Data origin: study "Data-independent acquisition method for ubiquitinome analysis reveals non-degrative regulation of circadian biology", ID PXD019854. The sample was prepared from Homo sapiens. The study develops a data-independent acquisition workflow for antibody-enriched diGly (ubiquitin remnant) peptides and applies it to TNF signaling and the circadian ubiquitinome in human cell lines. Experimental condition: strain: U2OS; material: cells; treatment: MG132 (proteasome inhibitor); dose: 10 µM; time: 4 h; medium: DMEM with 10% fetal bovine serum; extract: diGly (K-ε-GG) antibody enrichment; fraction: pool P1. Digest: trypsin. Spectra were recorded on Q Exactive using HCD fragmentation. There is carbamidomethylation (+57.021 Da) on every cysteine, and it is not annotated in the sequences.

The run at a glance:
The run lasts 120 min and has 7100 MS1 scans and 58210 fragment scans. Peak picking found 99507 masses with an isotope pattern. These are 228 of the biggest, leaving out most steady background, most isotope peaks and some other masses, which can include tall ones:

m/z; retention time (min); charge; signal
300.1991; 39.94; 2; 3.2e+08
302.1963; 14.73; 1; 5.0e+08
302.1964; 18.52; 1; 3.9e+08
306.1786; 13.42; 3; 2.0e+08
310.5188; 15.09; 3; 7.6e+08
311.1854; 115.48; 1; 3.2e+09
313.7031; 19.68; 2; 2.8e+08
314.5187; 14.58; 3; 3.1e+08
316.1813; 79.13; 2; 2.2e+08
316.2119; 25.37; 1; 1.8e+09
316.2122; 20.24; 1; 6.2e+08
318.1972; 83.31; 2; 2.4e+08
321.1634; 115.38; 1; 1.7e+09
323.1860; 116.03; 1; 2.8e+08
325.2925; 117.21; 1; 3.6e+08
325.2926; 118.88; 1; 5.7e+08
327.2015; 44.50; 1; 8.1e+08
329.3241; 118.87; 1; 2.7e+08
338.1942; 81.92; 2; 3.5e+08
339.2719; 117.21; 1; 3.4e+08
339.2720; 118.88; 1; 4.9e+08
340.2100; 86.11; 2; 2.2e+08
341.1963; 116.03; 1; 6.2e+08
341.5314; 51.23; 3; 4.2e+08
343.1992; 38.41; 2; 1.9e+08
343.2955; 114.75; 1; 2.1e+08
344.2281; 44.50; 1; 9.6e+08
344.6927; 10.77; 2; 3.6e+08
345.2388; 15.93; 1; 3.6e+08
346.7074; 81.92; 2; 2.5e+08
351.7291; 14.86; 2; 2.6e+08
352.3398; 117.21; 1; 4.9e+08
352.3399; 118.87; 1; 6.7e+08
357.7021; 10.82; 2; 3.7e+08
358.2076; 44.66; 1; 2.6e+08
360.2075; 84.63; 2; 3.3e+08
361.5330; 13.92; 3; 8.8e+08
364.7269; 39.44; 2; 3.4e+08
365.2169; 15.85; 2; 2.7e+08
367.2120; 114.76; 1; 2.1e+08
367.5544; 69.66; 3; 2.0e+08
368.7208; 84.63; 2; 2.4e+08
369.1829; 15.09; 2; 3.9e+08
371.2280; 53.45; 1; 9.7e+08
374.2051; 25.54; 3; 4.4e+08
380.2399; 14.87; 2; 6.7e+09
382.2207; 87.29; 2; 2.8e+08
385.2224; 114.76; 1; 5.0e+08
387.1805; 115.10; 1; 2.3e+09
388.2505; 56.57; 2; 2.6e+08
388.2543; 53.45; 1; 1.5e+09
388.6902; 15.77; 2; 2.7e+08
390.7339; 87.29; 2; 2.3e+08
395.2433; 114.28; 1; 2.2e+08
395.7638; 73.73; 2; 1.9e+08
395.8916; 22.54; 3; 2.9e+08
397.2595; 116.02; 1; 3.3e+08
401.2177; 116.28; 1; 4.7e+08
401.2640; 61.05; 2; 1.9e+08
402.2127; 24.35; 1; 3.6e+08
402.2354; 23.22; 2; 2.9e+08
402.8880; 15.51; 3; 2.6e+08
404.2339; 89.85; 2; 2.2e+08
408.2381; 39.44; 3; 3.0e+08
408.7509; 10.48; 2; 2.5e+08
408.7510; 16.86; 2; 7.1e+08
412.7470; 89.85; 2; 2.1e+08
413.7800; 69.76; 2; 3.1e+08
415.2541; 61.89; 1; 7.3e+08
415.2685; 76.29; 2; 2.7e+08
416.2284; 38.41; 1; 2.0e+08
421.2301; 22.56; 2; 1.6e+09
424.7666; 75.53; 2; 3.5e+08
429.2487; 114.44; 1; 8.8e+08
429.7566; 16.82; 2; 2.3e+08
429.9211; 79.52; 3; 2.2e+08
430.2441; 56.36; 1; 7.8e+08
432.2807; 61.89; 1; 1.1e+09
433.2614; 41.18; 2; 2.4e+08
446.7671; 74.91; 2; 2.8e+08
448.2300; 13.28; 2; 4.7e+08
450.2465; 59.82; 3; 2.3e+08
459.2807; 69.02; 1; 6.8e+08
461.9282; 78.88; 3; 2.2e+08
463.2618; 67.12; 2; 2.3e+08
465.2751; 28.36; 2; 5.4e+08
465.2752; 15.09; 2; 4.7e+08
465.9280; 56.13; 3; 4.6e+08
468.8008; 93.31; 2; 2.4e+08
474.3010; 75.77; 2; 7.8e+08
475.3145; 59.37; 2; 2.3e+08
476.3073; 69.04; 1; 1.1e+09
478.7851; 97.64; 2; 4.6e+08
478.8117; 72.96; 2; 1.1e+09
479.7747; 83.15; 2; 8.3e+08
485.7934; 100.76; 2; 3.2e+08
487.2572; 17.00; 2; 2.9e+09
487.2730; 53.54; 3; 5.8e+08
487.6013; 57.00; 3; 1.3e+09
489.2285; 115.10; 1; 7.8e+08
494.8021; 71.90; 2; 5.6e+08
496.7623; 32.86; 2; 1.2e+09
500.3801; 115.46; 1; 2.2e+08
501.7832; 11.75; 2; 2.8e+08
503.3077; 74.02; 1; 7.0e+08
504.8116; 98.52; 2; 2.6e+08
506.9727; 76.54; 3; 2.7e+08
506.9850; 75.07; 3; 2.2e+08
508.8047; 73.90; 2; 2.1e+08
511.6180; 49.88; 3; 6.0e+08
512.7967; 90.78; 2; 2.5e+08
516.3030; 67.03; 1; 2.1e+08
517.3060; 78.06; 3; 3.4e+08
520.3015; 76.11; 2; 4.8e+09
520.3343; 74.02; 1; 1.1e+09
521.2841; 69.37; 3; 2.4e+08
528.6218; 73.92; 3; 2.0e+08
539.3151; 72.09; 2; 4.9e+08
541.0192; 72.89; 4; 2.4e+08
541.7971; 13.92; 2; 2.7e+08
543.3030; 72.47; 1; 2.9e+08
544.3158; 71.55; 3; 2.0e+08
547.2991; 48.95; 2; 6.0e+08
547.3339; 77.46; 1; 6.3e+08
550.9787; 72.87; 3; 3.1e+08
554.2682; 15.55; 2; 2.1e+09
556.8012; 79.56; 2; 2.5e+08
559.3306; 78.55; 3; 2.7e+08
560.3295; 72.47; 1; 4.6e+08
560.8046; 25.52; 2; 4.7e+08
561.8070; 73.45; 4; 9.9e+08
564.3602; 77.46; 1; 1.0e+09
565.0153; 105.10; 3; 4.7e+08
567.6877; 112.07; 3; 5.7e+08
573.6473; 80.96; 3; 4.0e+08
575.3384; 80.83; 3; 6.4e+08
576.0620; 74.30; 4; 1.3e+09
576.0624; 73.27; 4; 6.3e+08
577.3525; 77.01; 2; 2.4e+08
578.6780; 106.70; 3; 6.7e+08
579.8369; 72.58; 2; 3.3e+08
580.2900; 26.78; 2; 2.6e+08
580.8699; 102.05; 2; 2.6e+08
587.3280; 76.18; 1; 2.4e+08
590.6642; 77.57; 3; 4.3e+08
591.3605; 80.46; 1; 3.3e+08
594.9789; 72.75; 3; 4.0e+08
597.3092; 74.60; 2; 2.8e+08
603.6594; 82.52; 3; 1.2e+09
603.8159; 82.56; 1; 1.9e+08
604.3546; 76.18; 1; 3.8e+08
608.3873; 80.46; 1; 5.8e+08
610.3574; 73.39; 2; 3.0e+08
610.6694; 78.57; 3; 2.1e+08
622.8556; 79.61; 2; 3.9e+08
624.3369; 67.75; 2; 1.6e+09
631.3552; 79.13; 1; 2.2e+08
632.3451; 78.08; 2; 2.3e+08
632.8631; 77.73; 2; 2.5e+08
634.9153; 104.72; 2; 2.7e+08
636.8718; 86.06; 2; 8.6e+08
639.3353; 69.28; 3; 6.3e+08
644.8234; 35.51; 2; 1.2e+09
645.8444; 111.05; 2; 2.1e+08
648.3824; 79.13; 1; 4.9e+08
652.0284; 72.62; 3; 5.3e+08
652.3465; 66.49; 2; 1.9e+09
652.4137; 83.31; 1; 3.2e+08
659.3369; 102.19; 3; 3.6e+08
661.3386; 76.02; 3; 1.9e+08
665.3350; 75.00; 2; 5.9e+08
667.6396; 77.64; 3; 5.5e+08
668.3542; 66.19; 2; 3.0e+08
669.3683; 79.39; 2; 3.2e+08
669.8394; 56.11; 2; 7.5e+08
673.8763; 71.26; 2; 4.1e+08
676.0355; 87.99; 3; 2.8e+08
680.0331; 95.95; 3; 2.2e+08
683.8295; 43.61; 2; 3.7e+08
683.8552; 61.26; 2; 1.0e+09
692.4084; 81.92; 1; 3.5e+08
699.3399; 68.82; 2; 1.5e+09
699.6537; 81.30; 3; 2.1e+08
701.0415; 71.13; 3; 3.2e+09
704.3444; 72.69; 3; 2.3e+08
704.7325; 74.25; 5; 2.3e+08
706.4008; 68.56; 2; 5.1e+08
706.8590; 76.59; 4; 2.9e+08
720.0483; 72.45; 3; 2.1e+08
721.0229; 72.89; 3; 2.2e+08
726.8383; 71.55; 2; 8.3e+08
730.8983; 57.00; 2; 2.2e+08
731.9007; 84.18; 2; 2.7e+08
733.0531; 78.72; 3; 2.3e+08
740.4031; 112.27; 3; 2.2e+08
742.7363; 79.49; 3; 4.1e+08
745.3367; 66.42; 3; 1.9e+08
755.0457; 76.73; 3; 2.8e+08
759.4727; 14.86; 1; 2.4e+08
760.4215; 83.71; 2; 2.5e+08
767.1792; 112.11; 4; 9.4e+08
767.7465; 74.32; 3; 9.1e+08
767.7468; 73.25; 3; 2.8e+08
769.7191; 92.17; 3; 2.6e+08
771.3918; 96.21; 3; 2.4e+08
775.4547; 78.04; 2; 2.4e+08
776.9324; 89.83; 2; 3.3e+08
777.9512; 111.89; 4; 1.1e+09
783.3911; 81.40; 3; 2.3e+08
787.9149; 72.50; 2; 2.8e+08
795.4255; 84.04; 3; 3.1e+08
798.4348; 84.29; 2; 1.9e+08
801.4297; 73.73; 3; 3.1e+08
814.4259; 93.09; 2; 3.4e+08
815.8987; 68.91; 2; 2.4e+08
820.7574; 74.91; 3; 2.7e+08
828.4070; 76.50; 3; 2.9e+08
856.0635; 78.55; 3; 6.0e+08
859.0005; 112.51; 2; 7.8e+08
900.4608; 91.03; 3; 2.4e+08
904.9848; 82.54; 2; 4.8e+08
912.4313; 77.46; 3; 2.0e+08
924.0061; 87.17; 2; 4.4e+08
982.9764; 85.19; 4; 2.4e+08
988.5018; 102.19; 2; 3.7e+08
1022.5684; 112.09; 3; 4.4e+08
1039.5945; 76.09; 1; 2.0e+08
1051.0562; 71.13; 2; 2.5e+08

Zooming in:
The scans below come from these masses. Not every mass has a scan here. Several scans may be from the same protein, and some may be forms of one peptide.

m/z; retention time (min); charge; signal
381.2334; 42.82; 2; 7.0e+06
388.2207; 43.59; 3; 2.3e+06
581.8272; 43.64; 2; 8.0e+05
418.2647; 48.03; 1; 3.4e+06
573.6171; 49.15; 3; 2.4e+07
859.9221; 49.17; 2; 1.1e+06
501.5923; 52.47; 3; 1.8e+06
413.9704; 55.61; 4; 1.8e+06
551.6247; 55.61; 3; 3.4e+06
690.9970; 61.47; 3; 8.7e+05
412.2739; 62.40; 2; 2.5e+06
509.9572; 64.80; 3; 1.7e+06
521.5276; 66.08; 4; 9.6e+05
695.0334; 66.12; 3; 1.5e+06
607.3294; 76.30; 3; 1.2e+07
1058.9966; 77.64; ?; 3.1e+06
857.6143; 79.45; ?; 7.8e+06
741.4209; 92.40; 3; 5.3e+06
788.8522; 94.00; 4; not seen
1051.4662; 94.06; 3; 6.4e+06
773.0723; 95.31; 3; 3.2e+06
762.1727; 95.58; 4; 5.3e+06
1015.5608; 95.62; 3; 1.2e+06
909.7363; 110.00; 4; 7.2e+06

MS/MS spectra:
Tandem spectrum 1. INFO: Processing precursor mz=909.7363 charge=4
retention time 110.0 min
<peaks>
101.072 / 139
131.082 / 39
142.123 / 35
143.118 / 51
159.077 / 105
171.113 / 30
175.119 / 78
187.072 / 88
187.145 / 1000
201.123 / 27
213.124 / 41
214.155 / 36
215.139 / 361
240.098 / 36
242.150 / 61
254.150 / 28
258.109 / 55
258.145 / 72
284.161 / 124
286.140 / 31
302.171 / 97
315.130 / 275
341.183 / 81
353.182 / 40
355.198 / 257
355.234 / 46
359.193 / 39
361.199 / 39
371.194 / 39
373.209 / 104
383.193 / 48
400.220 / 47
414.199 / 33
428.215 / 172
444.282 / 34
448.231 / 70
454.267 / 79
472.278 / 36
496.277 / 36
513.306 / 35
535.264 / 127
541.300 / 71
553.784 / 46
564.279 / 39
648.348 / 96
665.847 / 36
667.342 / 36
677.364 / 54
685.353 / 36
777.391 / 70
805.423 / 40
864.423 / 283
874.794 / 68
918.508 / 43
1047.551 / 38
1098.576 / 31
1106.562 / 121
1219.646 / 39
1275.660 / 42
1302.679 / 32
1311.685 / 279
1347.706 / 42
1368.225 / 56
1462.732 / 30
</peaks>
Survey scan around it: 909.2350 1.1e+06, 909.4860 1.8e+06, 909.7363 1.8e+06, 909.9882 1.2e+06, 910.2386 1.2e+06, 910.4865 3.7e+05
Best match: TISAVGEQLLPTVEHLQLELDQLK[+114.0429]SELSSWR at M+2 - 0.98
Source protein: Isoform 8 of SUN domain-containing protein 1 (SUN1, O94901-9) (or a close relative)
Peaks accounted for: 101.072 imm Q | 131.082 int. SA-CO | 143.118 int. AV-CO | 159.077 int. SA | 171.113 int. AV | 175.119 y1 | 187.072 int. GE | 187.145 a2 | 201.123 int. IS | 214.155 int. QL-CO | 215.139 b2 | 240.098 int. EQ-H2O | 242.150 int. QL | 258.109 int. EQ | 258.145 int. SAV | 284.161 b3-H2O | 286.140 int. VGE | 302.171 b3 | 315.130 int. GEQ | 353.182 int. EQL-H2O | 355.198 b4-H2O | 355.234 int. QLL | 361.199 y2 | 371.194 int. EQL | 373.209 b4 | 414.199 int. VGEQ | 428.215 int. GEQL | 444.282 a5 | 448.231 y3 | 454.267 b5-H2O | 472.278 b5 | 535.264 y4 | 553.784 y8++ | 564.279 int. PTVEH | 648.348 y5 | 665.847 y10-NH3++ | 677.364 int. PTVEHL | 777.391 y6 | 864.423 y7 | 874.794 y21+++ | 1098.576 y17++ | 1106.562 y8 | 1219.646 y9 | 1302.679 y21-H2O++ | 1311.685 y21++ | 1347.706 y10 | 1368.225 y22++ | 1462.732 y11

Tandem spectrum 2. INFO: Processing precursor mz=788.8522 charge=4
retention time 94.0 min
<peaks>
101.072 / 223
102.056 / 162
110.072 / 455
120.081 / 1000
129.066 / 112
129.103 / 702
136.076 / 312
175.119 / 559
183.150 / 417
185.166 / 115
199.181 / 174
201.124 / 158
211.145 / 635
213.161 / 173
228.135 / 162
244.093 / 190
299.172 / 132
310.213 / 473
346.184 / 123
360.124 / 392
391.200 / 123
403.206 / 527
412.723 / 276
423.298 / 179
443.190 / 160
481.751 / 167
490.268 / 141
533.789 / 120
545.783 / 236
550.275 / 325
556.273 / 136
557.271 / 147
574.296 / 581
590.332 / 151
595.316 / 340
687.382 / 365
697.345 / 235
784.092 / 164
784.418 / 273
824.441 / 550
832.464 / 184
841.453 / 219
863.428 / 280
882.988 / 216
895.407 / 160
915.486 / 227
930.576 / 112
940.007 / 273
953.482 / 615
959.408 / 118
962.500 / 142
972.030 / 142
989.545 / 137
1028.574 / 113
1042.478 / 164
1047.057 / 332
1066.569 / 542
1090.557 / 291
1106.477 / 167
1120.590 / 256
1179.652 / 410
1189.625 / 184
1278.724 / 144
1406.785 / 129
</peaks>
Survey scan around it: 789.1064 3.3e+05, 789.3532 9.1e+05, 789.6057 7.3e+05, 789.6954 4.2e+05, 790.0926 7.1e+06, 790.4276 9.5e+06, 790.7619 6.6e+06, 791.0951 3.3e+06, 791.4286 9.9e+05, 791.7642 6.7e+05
Best match: GGEQAIK[+114.0429]EGGAGGGFGSPM[+15.9949]DIFDM[+15.9949]FFGGGGR - 0.90
Source protein: DnaJ homolog subfamily A member 1 (DNAJA1, P31689)
Peaks accounted for: 101.072 imm Q | 102.056 imm E | 120.081 imm F | 175.119 y1 | 244.093 b3 | 346.184 y4 | 360.124 int. PM[+15.9949]D | 391.200 b7-NH3++ | 403.206 y5 | 443.190 b5 | 550.275 y6 | 556.273 b6 | 697.345 y7 | 895.407 y9-CH4SO | 959.408 y9 | 1042.478 y10-CH4SO | 1106.477 y10

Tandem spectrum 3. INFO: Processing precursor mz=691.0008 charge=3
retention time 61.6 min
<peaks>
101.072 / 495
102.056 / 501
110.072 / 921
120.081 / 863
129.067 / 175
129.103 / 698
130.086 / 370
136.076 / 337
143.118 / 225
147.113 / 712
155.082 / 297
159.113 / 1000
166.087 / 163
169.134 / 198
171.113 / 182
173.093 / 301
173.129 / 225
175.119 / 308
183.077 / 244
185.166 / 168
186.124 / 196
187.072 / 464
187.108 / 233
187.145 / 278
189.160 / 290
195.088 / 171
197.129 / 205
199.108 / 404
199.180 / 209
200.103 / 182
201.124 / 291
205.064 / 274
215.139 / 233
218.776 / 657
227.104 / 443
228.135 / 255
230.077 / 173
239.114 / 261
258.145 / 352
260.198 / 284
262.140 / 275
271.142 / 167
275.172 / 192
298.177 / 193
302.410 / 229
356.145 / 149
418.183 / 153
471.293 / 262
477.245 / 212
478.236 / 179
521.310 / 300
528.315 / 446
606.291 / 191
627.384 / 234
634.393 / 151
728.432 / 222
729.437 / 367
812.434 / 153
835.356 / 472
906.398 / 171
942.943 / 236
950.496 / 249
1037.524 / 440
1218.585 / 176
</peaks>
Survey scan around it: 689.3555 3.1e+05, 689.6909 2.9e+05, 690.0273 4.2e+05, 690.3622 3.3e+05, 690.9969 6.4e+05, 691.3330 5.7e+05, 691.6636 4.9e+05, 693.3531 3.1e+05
Best match: K[+114.0429]SFENDAQSSDNINFLK - 0.90
Source protein: Phosphatidylinositol 3,4,5-trisphosphate 5-phosphatase 2 (INPPL1, O15357)
Peaks accounted for: 101.072 imm Q | 102.056 imm E | 120.081 imm F | 129.103 y1-H2O | 130.086 y1-NH3 | 147.113 y1 | 260.198 y2 | 418.183 b6++ | 477.245 b3 | 521.310 y4 | 606.291 b4 | 634.393 y5 | 835.356 b6 | 906.398 b7 | 950.496 y8 | 1037.524 y9

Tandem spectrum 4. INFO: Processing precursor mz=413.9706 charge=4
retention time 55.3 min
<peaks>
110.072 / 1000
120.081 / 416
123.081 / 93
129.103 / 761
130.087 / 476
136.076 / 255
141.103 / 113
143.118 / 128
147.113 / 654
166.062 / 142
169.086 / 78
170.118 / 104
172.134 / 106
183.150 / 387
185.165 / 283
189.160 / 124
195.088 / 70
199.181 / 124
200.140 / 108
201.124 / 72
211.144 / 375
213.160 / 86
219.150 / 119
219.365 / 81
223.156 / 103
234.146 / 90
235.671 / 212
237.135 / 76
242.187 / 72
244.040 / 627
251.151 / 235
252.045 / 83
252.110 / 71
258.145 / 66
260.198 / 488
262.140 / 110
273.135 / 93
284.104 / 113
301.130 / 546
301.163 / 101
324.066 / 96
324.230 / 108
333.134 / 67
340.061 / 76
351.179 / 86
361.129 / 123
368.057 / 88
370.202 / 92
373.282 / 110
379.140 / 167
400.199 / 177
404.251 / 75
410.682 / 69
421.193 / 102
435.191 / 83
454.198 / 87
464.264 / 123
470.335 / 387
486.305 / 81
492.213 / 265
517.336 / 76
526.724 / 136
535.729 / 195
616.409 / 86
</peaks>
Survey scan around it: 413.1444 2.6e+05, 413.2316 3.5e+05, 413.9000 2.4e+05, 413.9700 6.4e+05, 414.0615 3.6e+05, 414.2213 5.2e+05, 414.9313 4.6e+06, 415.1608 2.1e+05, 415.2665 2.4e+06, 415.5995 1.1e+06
Best match: YHVM[+15.9949]ANHNSLPILK - 0.99
Source protein: Zinc finger protein 512 (ZNF512, Q96ME7)
Peaks accounted for: 110.072 imm H | 129.103 y1-H2O | 130.087 y1-NH3 | 136.076 imm Y | 147.113 y1 | 183.150 int. LP-CO | 201.124 int. SL | 211.144 int. LP | 235.671 y4++ | 237.135 int. HV | 242.187 y2-H2O | 252.110 int. NH | 260.198 y2 | 273.135 a2 | 301.130 b2 | 324.230 int. LPI | 373.282 y3 | 400.199 b3 | 435.191 b7++ | 470.335 y4 | 492.213 b8++ | 526.724 b9-H2O++ | 535.729 b9++

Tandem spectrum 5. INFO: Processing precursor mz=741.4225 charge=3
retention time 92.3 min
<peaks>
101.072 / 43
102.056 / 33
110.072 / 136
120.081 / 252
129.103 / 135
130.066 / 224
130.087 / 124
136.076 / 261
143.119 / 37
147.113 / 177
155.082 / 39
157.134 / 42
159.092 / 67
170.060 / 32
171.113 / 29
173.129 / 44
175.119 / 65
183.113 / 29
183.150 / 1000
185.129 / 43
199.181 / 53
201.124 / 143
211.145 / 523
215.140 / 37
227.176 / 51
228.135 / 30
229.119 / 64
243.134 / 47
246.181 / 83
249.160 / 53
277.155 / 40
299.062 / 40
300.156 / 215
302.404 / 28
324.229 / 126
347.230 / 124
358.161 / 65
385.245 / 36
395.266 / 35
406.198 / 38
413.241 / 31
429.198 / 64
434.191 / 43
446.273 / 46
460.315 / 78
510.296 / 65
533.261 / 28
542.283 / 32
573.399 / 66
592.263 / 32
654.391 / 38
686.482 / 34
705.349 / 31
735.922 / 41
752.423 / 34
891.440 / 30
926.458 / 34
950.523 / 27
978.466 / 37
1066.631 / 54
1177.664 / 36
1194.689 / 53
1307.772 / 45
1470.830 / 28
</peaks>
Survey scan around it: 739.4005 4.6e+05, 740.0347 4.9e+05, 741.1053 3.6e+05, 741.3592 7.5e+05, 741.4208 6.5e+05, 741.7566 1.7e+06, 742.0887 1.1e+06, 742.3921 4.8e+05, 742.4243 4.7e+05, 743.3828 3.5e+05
Best match: PILADIEYLQDQHLLLTVK - 0.99
Source protein: Phosphatidylinositol 3,4,5-trisphosphate 5-phosphatase 2 (INPPL1, O15357)
Peaks accounted for: 101.072 imm Q | 102.056 imm E | 110.072 imm H | 129.103 y1-H2O | 130.087 y1-NH3 | 136.076 imm Y | 147.113 y1 | 157.134 int. LA-CO | 173.129 int. TV-CO | 183.113 int. TV-H2O | 183.150 a2 | 185.129 int. LA | 199.181 int. IL-CO | 201.124 int. TV | 211.145 b2 | 215.140 int. LT | 227.176 int. IL | 229.119 int. DI | 243.134 int. IE | 246.181 y2 | 249.160 int. YL-CO | 277.155 int. YL | 300.156 int. LAD | 324.229 b3 | 347.230 y3 | 358.161 int. DIE | 395.266 b4 | 406.198 int. IEY | 413.241 int. ILAD | 429.198 int. ADIE | 460.315 y4 | 510.296 b5 | 573.399 y5 | 654.391 y11++ | 686.482 y6 | 735.922 y12++ | 752.423 b7 | 1066.631 y9 | 1177.664 y10-NH3 | 1194.689 y10 | 1307.772 y11 | 1470.830 y12

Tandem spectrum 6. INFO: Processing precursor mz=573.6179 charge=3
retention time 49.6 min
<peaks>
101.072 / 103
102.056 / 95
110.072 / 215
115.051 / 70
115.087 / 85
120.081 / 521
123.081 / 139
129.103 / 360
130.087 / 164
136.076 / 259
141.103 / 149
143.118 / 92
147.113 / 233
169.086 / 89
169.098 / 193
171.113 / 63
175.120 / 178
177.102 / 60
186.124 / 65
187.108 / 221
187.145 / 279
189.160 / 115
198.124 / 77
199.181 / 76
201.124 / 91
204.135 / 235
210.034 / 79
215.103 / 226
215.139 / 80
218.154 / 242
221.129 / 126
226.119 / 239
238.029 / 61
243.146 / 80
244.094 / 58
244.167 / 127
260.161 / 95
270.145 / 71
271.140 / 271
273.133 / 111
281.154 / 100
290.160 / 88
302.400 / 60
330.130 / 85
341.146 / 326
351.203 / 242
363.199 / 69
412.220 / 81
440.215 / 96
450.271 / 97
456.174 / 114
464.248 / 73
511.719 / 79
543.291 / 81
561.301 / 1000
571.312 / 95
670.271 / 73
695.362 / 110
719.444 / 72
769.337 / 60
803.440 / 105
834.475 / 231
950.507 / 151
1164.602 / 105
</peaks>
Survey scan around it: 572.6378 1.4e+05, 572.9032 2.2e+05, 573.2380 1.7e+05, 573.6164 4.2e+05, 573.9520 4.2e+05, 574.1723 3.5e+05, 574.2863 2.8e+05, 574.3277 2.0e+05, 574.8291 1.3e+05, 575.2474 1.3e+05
Best match: VDDPQDVFK[+114.0429]PTTSR - 0.99
Source protein: Isoform 8 of SUN domain-containing protein 1 (SUN1, O94901-9) (or a close relative)
Peaks accounted for: 101.072 imm Q | 120.081 imm F | 175.120 y1 | 187.108 a2 | 215.103 b2 | 281.154 y5++ | 330.130 b3 | 341.146 int. DPQ | 363.199 y3 | 440.215 int. PQDV | 456.174 int. DDPQ | 464.248 y4 | 543.291 y5-H2O | 561.301 y5 | 670.271 b6 | 695.362 y11++ | 769.337 b7 | 803.440 y6 | 950.507 y7 | 1164.602 y9

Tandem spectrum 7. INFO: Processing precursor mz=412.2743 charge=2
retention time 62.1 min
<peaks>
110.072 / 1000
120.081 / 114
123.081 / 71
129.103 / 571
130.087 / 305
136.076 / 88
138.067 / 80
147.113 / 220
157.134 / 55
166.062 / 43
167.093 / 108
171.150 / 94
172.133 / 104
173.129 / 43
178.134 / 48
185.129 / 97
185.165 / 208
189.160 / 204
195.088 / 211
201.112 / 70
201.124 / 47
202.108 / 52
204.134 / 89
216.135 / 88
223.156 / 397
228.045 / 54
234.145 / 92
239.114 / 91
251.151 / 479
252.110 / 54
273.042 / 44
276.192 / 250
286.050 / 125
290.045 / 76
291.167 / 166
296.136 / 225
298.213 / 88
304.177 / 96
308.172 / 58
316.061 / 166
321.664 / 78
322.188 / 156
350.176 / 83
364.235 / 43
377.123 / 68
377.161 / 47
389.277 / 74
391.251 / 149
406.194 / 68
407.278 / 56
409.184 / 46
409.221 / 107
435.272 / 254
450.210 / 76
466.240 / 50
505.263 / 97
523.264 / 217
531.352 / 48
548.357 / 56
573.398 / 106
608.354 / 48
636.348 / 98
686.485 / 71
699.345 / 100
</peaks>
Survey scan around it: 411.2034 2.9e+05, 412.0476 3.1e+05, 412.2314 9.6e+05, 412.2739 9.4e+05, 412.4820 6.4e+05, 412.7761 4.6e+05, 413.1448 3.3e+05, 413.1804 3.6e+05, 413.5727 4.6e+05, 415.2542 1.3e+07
Compared with scan 5, this peptide measures about 1398.71 Da lighter. The peaks in common include that scan's y1, y5 and y6.
Best match: HLLLTVK - 0.75 / HLILTVK - 0.10
Mass alone cannot separate the I and L versions.
Source protein: Phosphatidylinositol 3,4,5-trisphosphate 5-phosphatase 2 (INPPL1, O15357) (or a close relative)
Peaks accounted for (first sequence): 110.072 imm H | 129.103 y1-H2O | 130.087 y1-NH3 | 147.113 y1 | 223.156 a2 | 251.151 b2 | 364.235 b3 | 573.398 y5 | 686.485 y6

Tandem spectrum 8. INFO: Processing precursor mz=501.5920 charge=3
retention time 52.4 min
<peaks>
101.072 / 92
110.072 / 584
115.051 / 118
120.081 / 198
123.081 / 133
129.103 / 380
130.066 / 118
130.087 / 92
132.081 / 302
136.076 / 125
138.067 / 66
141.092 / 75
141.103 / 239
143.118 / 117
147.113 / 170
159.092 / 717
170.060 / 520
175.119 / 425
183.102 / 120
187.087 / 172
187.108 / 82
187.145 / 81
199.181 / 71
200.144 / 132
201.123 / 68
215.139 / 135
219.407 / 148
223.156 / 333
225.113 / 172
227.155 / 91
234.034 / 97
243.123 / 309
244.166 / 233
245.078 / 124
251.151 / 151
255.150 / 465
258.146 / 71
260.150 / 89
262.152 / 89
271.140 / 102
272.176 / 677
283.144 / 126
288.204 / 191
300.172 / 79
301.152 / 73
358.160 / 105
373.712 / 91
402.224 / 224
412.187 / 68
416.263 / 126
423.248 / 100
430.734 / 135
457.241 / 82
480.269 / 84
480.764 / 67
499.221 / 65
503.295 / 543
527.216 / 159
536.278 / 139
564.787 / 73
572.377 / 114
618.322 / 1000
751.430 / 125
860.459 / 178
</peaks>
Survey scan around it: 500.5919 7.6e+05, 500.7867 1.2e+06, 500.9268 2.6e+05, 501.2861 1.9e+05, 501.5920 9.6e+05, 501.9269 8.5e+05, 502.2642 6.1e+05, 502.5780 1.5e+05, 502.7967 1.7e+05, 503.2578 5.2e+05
Best match: WIEDVK[+114.0429]DSQLR - 0.99
Source protein: F-box/LRR-repeat protein 19 (FBXL19, Q6PCT2)
Peaks accounted for: 101.072 imm Q | 159.092 imm W | 175.119 y1 | 272.176 a2 | 288.204 y2 | 300.172 b2 | 301.152 y5-NH3++ | 358.160 int. IED | 416.263 y3 | 430.734 y6++ | 457.241 int. DVK[+114.0429] | 480.269 y7++ | 503.295 y4 | 618.322 y5 | 860.459 y6

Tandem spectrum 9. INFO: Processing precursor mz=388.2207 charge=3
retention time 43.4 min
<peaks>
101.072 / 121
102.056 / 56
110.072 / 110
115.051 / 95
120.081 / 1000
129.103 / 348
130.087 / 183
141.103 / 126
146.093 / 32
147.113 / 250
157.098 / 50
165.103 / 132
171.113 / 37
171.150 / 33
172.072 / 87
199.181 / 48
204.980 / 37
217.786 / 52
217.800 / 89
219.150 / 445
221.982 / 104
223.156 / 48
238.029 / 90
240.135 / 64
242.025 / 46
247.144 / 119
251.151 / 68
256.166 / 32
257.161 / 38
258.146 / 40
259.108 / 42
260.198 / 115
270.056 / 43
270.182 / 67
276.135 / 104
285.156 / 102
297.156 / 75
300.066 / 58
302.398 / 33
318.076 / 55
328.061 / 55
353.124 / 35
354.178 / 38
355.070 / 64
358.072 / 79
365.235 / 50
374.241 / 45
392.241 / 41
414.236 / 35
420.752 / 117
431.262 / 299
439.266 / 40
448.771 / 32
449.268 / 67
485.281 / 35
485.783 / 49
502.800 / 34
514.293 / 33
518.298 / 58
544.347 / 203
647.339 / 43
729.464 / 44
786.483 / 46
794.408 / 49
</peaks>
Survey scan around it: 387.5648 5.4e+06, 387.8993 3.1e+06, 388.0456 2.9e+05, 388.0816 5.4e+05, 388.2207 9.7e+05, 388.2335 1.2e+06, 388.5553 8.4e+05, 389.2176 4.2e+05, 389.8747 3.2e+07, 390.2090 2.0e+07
Best match: LGVVFEK[+114.0429]EK - 0.99
Source protein: Phosphatidylinositol 3,4,5-trisphosphate 5-phosphatase 2 (INPPL1, O15357)
Peaks accounted for: 102.056 imm E | 120.081 imm F | 129.103 y1-H2O | 130.087 y1-NH3 | 147.113 y1 | 171.113 b2 | 256.166 int. GVV | 258.146 y2-H2O | 270.182 b3 | 518.298 y3 | 647.339 y4 | 794.408 y5

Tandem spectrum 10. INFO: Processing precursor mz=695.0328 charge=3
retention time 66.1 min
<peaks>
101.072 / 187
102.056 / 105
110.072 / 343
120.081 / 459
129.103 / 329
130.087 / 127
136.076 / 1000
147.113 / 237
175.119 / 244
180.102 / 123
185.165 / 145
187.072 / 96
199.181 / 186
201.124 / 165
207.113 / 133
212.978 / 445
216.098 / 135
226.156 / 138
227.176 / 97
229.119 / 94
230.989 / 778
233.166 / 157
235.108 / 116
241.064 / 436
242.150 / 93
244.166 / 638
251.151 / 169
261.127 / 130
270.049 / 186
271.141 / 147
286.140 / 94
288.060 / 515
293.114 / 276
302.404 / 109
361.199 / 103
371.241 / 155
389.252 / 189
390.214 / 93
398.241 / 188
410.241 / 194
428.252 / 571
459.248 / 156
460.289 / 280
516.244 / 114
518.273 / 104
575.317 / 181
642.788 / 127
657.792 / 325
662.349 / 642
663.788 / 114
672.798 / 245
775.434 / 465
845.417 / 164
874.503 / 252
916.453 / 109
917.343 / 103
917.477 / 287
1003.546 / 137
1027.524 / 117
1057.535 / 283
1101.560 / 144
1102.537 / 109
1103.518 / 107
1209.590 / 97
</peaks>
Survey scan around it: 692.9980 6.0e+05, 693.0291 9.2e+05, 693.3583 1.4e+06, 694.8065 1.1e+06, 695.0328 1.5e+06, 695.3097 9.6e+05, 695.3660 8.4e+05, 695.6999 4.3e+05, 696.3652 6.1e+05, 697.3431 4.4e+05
Best match: FK[+114.0429]QISQAYEVLSDAK[+114.0429]K - 0.90
Source protein: DnaJ homolog subfamily A member 1 (DNAJA1, P31689)
Peaks accounted for: 101.072 imm Q | 102.056 imm E | 120.081 imm F | 129.103 y1-H2O | 130.087 y1-NH3 | 136.076 imm Y | 147.113 y1 | 371.241 y2-H2O | 389.252 y2 | 390.214 b2 | 459.248 b7++ | 460.289 y3 | 516.244 int. SDAK[+114.0429] | 518.273 b3 | 575.317 y4 | 662.349 y5 | 775.434 y6 | 874.503 y7 | 1003.546 y8 | 1209.590 b9

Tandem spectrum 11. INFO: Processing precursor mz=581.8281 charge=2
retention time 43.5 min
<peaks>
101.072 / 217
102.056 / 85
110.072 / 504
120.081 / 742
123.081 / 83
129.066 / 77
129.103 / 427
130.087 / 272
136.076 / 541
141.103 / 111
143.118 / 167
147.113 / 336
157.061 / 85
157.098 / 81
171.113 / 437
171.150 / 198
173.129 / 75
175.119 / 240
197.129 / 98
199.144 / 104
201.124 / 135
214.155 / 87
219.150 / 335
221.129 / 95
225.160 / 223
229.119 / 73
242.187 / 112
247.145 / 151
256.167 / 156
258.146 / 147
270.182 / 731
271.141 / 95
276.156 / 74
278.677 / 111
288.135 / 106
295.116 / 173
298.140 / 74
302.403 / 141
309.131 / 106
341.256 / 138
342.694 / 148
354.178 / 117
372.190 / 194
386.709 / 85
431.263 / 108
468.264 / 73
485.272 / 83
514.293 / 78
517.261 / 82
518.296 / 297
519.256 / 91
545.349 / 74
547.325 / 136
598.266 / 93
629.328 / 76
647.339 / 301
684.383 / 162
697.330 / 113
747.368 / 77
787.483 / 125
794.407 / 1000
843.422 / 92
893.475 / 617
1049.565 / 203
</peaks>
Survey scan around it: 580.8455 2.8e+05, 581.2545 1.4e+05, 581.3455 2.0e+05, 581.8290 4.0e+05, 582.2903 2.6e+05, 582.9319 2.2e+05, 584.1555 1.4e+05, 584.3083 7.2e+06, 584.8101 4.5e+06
Same neutral mass as scan 9, in a different charge state and at about the same time. Shared peaks include that scan's b2, b3, y1, y3, y4 and y5.
Best match: LGVVFEK[+114.0429]EK - 0.99
Source protein: Phosphatidylinositol 3,4,5-trisphosphate 5-phosphatase 2 (INPPL1, O15357)
Peaks accounted for: 102.056 imm E | 120.081 imm F | 129.103 y1-H2O | 130.087 y1-NH3 | 143.118 a2 | 147.113 y1 | 157.098 int. GV | 171.113 b2 | 171.150 int. VV-CO | 199.144 int. VV | 219.150 int. VF-CO | 242.187 a3 | 247.145 int. VF | 256.167 int. GVV | 258.146 y2-H2O | 270.182 b3 | 276.156 y2 | 354.178 int. EK[+114.0429]-H2O | 372.190 int. EK[+114.0429] | 518.296 y3 | 519.256 int. FEK[+114.0429] | 629.328 y4-H2O | 647.339 y4 | 794.407 y5 | 893.475 y6 | 1049.565 y8

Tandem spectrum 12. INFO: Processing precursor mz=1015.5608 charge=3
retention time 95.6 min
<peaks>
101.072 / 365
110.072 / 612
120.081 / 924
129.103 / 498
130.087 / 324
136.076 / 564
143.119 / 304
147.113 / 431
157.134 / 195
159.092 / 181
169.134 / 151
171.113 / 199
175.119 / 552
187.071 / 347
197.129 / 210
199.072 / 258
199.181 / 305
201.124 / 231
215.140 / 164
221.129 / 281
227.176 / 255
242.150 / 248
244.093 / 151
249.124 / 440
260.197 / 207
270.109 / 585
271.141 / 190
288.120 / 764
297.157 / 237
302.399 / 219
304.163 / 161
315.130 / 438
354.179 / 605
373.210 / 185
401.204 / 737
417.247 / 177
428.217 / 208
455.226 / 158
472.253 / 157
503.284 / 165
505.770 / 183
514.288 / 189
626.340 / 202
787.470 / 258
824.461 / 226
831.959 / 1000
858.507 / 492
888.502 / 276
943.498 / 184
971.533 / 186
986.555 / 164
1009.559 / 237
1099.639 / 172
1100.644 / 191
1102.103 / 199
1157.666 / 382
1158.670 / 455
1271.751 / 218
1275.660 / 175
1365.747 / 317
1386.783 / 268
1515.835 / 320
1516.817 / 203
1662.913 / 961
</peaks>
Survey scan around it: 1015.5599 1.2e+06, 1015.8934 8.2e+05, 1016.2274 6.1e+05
Best match: QK[+114.0429]TISAVGEQLLPTVEHLQLELDQLK - 0.90
Source protein: Isoform 8 of SUN domain-containing protein 1 (SUN1, O94901-9) (or a close relative)
Peaks accounted for: 101.072 a1 | 110.072 imm H | 129.103 y1-H2O | 130.087 y1-NH3 | 147.113 y1 | 260.197 y2 | 315.130 int. GEQ | 354.179 b2-NH3 | 373.210 y6++ | 428.217 int. GEQL | 455.226 b3-NH3 | 472.253 b3 | 503.284 y4 | 505.770 b9-H2O++ | 626.340 b11-H2O++ | 824.461 b7-H2O | 831.959 y14++ | 888.502 y15++ | 986.555 y8 | 1009.559 precursor-H2O+++ | 1099.639 y9 | 1100.644 y9 13C | 1102.103 y19++ | 1365.747 y11 | 1662.913 y14

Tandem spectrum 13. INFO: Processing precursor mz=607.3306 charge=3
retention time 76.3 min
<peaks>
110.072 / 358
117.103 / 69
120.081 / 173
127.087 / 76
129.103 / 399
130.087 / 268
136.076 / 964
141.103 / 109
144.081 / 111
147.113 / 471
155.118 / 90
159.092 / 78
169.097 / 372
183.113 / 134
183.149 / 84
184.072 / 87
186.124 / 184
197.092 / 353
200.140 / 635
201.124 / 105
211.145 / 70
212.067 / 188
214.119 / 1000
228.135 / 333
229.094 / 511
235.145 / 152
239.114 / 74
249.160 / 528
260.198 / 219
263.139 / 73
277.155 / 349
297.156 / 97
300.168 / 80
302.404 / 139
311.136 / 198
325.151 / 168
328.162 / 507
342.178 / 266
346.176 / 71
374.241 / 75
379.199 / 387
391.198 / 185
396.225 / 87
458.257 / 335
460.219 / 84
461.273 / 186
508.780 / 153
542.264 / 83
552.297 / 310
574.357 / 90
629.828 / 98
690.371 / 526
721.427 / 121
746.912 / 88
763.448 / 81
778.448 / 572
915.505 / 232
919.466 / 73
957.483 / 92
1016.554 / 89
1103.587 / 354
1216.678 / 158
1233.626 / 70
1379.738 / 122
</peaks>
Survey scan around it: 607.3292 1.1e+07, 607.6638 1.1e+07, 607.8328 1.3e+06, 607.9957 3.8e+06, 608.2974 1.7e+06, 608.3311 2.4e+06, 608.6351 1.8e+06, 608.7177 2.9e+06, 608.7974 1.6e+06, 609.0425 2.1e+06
Best match: VNNIYLSTHGFLSNLK - 0.99
Source protein: WD repeat-containing protein 19 (WDR19, Q8NEZ3)
Peaks accounted for: 110.072 imm H | 120.081 imm F | 129.103 y1-H2O | 130.087 y1-NH3 | 136.076 imm Y | 147.113 y1 | 183.113 int. LS-H2O | 186.124 a2 | 197.092 b2-NH3 | 200.140 int. NI-CO | 201.124 int. LS | 214.119 b2 | 228.135 int. NI | 229.094 int. NN | 239.114 int. TH | 249.160 int. IY-CO | 260.198 y2 | 277.155 int. IY | 300.168 a3 | 311.136 b3-NH3 | 328.162 b3 | 342.178 int. NNI | 374.241 y3 | 391.198 int. NIY | 458.257 y8++ | 461.273 y4 | 508.780 y9++ | 552.297 y10++ | 574.357 y5 | 690.371 y12++ | 721.427 y6 | 746.912 y13++ | 778.448 y7 | 915.505 y8 | 1016.554 y9 | 1103.587 y10 | 1216.678 y11 | 1379.738 y12

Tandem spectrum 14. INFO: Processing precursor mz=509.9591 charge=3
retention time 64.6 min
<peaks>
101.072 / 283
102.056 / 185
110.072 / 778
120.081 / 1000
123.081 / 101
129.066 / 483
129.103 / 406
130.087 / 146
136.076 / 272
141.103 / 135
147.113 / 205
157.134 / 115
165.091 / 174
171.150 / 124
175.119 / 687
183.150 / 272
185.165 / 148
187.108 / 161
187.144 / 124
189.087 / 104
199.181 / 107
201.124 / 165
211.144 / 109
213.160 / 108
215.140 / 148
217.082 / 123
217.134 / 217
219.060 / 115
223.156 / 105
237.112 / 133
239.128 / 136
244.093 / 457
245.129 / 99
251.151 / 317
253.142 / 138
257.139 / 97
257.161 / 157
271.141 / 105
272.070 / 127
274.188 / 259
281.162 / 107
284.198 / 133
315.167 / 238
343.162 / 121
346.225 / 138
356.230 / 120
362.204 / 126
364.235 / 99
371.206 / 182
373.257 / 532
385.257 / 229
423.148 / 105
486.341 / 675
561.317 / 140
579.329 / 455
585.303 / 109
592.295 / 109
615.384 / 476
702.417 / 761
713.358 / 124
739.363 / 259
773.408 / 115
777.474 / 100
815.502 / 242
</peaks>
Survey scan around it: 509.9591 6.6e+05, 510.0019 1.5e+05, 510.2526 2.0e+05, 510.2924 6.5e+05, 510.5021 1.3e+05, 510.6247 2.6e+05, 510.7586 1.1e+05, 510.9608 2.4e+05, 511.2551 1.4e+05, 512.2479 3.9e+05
Best match: AGDVK[+114.0429]QLSEIVVR - 0.90
Source protein: Isoform 2 of Ankyrin repeat domain-containing protein 42 (ANKRD42, Q8N9B4-2)
Peaks accounted for: 101.072 a2 | 102.056 imm E | 129.066 b2 | 175.119 y1 | 244.093 b3 | 257.161 y2-NH3 | 274.188 y2 | 315.167 a4 | 343.162 b4 | 356.230 y3-NH3 | 373.257 y3 | 486.341 y4 | 585.303 b5 | 615.384 y5 | 702.417 y6 | 713.358 b6 | 815.502 y7

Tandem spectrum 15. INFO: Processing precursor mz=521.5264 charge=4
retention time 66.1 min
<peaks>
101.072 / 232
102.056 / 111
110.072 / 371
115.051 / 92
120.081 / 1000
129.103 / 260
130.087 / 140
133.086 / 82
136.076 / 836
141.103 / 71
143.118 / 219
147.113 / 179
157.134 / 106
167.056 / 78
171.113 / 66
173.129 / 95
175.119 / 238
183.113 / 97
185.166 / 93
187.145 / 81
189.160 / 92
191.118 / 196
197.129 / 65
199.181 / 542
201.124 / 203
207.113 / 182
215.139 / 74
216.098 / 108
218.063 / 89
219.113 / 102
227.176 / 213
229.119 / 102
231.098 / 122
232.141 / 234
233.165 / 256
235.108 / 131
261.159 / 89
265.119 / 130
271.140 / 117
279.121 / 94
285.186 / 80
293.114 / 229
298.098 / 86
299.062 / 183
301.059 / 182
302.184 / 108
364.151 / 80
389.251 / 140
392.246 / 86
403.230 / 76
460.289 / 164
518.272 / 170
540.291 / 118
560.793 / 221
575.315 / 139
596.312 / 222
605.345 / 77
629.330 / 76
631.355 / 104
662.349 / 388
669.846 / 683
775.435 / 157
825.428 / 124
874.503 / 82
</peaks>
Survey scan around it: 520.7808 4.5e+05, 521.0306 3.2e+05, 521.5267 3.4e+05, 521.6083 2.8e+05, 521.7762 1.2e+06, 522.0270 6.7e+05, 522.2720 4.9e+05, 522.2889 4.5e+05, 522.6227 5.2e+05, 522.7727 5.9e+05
The same neutral mass as scan 10, at another charge and at about the same time. Shared peaks include that scan's b3, y1, y2, y3, y4, y5, y6 and y7.
Best match: FK[+114.0429]QISQAYEVLSDAK[+114.0429]K - 0.90
Source protein: DnaJ homolog subfamily A member 1 (DNAJA1, P31689)
Peaks accounted for: 101.072 imm Q | 102.056 imm E | 120.081 imm F | 129.103 y1-H2O | 130.087 y1-NH3 | 136.076 imm Y | 147.113 y1 | 364.151 int. AYE | 389.251 y2 | 460.289 y3 | 518.272 b3 | 575.315 y4 | 631.355 b4 | 662.349 y5 | 775.435 y6 | 874.503 y7

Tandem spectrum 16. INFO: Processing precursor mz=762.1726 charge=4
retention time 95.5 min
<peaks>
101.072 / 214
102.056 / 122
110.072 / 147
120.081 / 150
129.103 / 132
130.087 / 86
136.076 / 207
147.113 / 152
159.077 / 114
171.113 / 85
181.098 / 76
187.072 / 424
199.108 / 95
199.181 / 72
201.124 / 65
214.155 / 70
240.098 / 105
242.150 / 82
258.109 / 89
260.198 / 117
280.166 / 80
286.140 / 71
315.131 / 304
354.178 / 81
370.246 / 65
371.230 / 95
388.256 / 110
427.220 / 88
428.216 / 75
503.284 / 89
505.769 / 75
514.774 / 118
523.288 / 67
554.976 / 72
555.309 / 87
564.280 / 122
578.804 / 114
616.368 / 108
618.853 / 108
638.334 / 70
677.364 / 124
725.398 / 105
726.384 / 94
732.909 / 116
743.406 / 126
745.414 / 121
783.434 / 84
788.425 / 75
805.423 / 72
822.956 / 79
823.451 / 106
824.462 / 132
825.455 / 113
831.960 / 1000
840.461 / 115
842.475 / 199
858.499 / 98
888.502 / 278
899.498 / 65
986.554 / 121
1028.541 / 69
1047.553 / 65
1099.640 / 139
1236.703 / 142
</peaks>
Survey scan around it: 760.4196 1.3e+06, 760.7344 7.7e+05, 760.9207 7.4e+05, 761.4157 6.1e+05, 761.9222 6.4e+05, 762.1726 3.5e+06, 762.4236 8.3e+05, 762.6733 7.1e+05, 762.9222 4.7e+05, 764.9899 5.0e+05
Best match: QK[+114.0429]TISAVGEQLLPTVEHLQLELDQLK at M+1 - 0.99
Source protein: Isoform 8 of SUN domain-containing protein 1 (SUN1, O94901-9) (or a close relative)
Peaks accounted for: 101.072 a1 | 102.056 imm E | 110.072 imm H | 129.103 y1-H2O | 130.087 y1-NH3 | 147.113 y1 | 159.077 int. SA | 171.113 int. AV | 181.098 int. PT-H2O | 187.072 int. GE | 199.108 int. PT | 201.124 int. IS | 214.155 int. QL-CO | 240.098 int. EQ-H2O | 242.150 int. QL | 258.109 int. EQ | 260.198 y2 | 286.140 int. VGE | 315.131 int. GEQ | 354.178 b2-NH3 | 370.246 y3-H2O | 371.230 y3-NH3 | 388.256 y3 | 427.220 int. PTVE | 428.216 int. GEQL | 503.284 y4 | 505.769 b9-H2O++ | 514.774 b9++ | 554.976 y14+++ | 555.309 y14+++ 13C | 564.280 int. PTVEH | 578.804 b10++ | 616.368 y5 | 618.853 y10++ | 677.364 int. PTVEHL | 725.398 b6-H2O | 726.384 b6-NH3 | 732.909 y12++ | 743.406 b6 | 745.414 y6 | 783.434 y13++ | 822.956 y14-H2O++ | 823.451 y14-NH3++ | 824.462 b7-H2O | 825.455 b7-NH3 | 831.960 y14++ | 842.475 b7 | 858.499 y7 | 888.502 y15++ | 899.498 b8 | 986.554 y8 | 1028.541 b9 | 1099.640 y9 | 1236.703 y10

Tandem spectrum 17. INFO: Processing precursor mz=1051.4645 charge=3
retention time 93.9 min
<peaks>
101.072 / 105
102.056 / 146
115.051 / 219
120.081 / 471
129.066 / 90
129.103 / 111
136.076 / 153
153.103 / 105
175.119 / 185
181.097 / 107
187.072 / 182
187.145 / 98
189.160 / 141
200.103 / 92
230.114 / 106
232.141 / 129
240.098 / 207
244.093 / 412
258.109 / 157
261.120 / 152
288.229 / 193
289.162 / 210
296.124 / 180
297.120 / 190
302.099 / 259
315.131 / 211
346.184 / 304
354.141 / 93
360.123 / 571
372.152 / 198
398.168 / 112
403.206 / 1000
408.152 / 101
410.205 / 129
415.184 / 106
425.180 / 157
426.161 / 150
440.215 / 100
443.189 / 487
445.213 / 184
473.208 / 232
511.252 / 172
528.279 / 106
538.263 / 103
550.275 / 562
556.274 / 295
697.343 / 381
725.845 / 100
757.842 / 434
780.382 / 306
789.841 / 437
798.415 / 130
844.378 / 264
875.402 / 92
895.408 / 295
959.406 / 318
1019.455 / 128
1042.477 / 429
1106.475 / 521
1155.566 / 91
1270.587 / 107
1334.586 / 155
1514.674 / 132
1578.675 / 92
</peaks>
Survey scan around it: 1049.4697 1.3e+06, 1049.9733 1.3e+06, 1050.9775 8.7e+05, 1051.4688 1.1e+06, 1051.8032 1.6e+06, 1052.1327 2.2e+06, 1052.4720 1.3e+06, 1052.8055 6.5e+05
Same neutral mass as scan 2, in a different charge state and at about the same time. The peaks in common include that scan's b6, y1, y4, y5, y6, y7, y9 and y10.
Best match: GGEQAIK[+114.0429]EGGAGGGFGSPM[+15.9949]DIFDM[+15.9949]FFGGGGR - 0.99
Source protein: DnaJ homolog subfamily A member 1 (DNAJA1, P31689)
Peaks accounted for: 101.072 imm Q | 102.056 imm E | 115.051 b2 | 120.081 imm F | 129.066 int. GA | 175.119 y1 | 187.072 int. GE | 200.103 int. QA | 230.114 int. EQ-CO | 232.141 y2 | 240.098 int. EQ-H2O | 244.093 b3 | 258.109 int. EQ | 289.162 y3 | 297.120 int. GEQ-H2O | 315.131 int. GEQ | 346.184 y4 | 354.141 b4-H2O | 360.123 int. PM[+15.9949]D | 372.152 b4 | 403.206 y5 | 425.180 b5-H2O | 426.161 b5-NH3 | 443.189 b5 | 473.208 int. PM[+15.9949]DI | 528.279 a6 | 538.263 b6-H2O | 550.275 y6 | 556.274 b6 | 697.343 y7 | 757.842 y14-CH4SO++ | 780.382 y8-CH4SO | 789.841 y14++ | 798.415 b7 | 844.378 y8 | 895.408 y9-CH4SO | 959.406 y9 | 1042.477 y10-CH4SO | 1106.475 y10 | 1155.566 y11-CH4SO | 1270.587 y12-CH4SO | 1334.586 y12 | 1514.674 y14-CH4SO | 1578.675 y14

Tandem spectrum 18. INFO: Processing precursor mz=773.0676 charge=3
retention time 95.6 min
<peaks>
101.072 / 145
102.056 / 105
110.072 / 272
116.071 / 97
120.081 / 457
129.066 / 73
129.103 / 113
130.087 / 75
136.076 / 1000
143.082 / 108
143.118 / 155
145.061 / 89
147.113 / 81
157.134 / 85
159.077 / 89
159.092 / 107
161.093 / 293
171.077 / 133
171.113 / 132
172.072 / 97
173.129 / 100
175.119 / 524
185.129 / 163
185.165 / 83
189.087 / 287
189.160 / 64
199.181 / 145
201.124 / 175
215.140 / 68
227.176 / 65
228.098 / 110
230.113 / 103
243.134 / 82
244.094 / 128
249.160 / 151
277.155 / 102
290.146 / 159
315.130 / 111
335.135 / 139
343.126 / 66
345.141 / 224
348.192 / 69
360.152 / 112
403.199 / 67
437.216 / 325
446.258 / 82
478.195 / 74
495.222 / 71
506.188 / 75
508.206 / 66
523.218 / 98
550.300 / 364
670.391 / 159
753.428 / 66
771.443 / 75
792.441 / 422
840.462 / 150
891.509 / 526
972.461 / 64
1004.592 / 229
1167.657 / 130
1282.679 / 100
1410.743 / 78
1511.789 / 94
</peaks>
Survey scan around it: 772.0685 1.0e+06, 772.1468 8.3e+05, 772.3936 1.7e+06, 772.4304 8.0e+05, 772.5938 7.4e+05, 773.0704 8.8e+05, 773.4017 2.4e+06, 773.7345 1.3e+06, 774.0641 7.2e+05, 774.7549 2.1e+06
Best match: TSGNYLAVTGADYIVK[+114.0429]IFDR - 0.99
Source protein: WD repeat-containing protein 19 (WDR19, Q8NEZ3)
Peaks accounted for: 101.072 int. GA-CO | 120.081 imm F | 129.066 int. GA | 136.076 imm Y | 143.118 int. AV-CO | 145.061 int. SG | 157.134 int. LA-CO | 159.077 int. TG | 161.093 a2 | 171.077 b2-H2O | 171.113 int. AV | 172.072 int. GN | 173.129 int. VT-CO | 175.119 y1 | 185.129 int. LA | 189.087 b2 | 201.124 int. VT | 228.098 b3-H2O | 230.113 int. TGA | 244.094 int. GAD | 249.160 int. YL-CO | 277.155 int. YL | 290.146 y2 | 335.135 int. GNY | 343.126 b4-NH3 | 345.141 int. TGAD | 348.192 int. YLA | 360.152 b4 | 437.216 y3 | 446.258 y6++ | 495.222 a5 | 506.188 b5-NH3 | 523.218 b5 | 550.300 y4 | 792.441 y5 | 891.509 y6 | 1004.592 y7 | 1167.657 y8 | 1282.679 y9 | 1410.743 y11 | 1511.789 y12

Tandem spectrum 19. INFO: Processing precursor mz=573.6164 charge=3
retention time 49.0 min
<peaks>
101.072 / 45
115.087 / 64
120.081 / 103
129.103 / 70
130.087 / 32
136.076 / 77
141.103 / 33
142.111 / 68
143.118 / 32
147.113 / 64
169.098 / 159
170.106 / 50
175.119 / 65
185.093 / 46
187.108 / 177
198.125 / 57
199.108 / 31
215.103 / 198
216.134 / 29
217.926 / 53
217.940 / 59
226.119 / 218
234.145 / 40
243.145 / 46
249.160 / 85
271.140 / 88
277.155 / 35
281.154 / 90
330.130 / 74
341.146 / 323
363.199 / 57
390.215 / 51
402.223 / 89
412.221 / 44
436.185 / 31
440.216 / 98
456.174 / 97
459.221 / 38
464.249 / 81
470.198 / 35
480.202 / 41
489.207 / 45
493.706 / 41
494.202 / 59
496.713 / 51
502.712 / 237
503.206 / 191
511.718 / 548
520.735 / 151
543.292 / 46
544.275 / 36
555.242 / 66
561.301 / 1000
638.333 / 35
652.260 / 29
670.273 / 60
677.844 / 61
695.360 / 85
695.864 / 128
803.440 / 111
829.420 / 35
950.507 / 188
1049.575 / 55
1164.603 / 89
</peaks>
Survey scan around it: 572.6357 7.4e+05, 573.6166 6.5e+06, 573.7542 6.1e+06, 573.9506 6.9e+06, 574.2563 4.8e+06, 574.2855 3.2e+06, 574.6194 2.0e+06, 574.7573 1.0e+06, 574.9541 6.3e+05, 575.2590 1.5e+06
The same precursor as scan 6. Recurring here: that scan's y3, y4, y5, y5++, y6, y7, y9 and y11++.
Best match: VDDPQDVFK[+114.0429]PTTSR - 0.99
Source protein: Isoform 8 of SUN domain-containing protein 1 (SUN1, O94901-9) (or a close relative)
Peaks accounted for: 101.072 imm Q | 120.081 imm F | 175.119 y1 | 187.108 a2 | 198.125 int. PQ-CO | 199.108 int. PT | 215.103 b2 | 226.119 int. PQ | 281.154 y5++ | 330.130 b3 | 341.146 int. DPQ | 363.199 y3 | 390.215 int. FK[+114.0429] | 402.223 y6++ | 440.216 int. PQDV | 456.174 int. DDPQ | 464.249 y4 | 543.292 y5-H2O | 544.275 y5-NH3 | 555.242 b5 | 561.301 y5 | 652.260 b6-H2O | 670.273 b6 | 695.360 y11++ | 695.864 y11++ 13C | 803.440 y6 | 829.420 int. PQDVFK[+114.0429] | 950.507 y7 | 1049.575 y8 | 1164.603 y9

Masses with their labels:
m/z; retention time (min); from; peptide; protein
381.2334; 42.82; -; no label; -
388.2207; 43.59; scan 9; LGVVFEK[+114.0429]EK; INPPL1
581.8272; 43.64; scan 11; LGVVFEK[+114.0429]EK; INPPL1
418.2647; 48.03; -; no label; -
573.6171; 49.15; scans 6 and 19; VDDPQDVFK[+114.0429]PTTSR; SUN1 (or a close relative)
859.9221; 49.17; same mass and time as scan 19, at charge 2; VDDPQDVFK[+114.0429]PTTSR; SUN1 (or a close relative)
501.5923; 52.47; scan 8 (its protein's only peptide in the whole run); WIEDVK[+114.0429]DSQLR; FBXL19 (rests on one peptide)
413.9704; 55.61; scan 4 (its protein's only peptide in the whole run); YHVM[+15.9949]ANHNSLPILK; ZNF512 (rests on one peptide)
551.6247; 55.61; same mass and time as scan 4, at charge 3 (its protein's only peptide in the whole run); YHVM[+15.9949]ANHNSLPILK; ZNF512 (rests on one peptide)
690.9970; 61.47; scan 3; K[+114.0429]SFENDAQSSDNINFLK; INPPL1
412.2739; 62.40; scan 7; HLLLTVK (I or L uncertain); INPPL1 (or a close relative)
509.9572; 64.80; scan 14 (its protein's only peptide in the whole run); AGDVK[+114.0429]QLSEIVVR; ANKRD42 (rests on one peptide)
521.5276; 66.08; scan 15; FK[+114.0429]QISQAYEVLSDAK[+114.0429]K; DNAJA1
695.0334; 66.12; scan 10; FK[+114.0429]QISQAYEVLSDAK[+114.0429]K; DNAJA1
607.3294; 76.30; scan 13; VNNIYLSTHGFLSNLK; WDR19
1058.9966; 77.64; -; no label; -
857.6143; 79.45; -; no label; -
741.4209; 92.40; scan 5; PILADIEYLQDQHLLLTVK; INPPL1
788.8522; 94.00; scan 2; GGEQAIK[+114.0429]EGGAGGGFGSPM[+15.9949]DIFDM[+15.9949]FFGGGGR; DNAJA1
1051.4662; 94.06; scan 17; GGEQAIK[+114.0429]EGGAGGGFGSPM[+15.9949]DIFDM[+15.9949]FFGGGGR; DNAJA1
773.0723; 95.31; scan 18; TSGNYLAVTGADYIVK[+114.0429]IFDR; WDR19
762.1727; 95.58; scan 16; QK[+114.0429]TISAVGEQLLPTVEHLQLELDQLK at M+1; SUN1 (or a close relative)
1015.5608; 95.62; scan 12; QK[+114.0429]TISAVGEQLLPTVEHLQLELDQLK; SUN1 (or a close relative)
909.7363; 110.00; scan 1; TISAVGEQLLPTVEHLQLELDQLK[+114.0429]SELSSWR at M+2; SUN1 (or a close relative)

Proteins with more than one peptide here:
- Scans 1, 6, 12, 16 and 19: 3 peptides of Isoform 8 of SUN domain-containing protein 1 (SUN1, O94901-9). These scans cover residues 463-476 and 592-624 of its 916 residues. Each could also come from a close relative.
- Scans 2, 10, 15 and 17: 2 peptides of DnaJ homolog subfamily A member 1 (DNAJA1, P31689). These scans cover residues 45-60 and 67-97 of its 397 residues.
- Scans 3, 5, 7, 9 and 11: 4 peptides of Phosphatidylinositol 3,4,5-trisphosphate 5-phosphatase 2 (INPPL1, O15357). These scans cover residues 377-385, 779-795 and 808-826 of its 1258 residues. 1 of the peptides could also come from a close relative.
- Scans 13 and 18: 2 peptides of WD repeat-containing protein 19 (WDR19, Q8NEZ3). These scans cover residues 24-43 and 627-642 of its 1342 residues.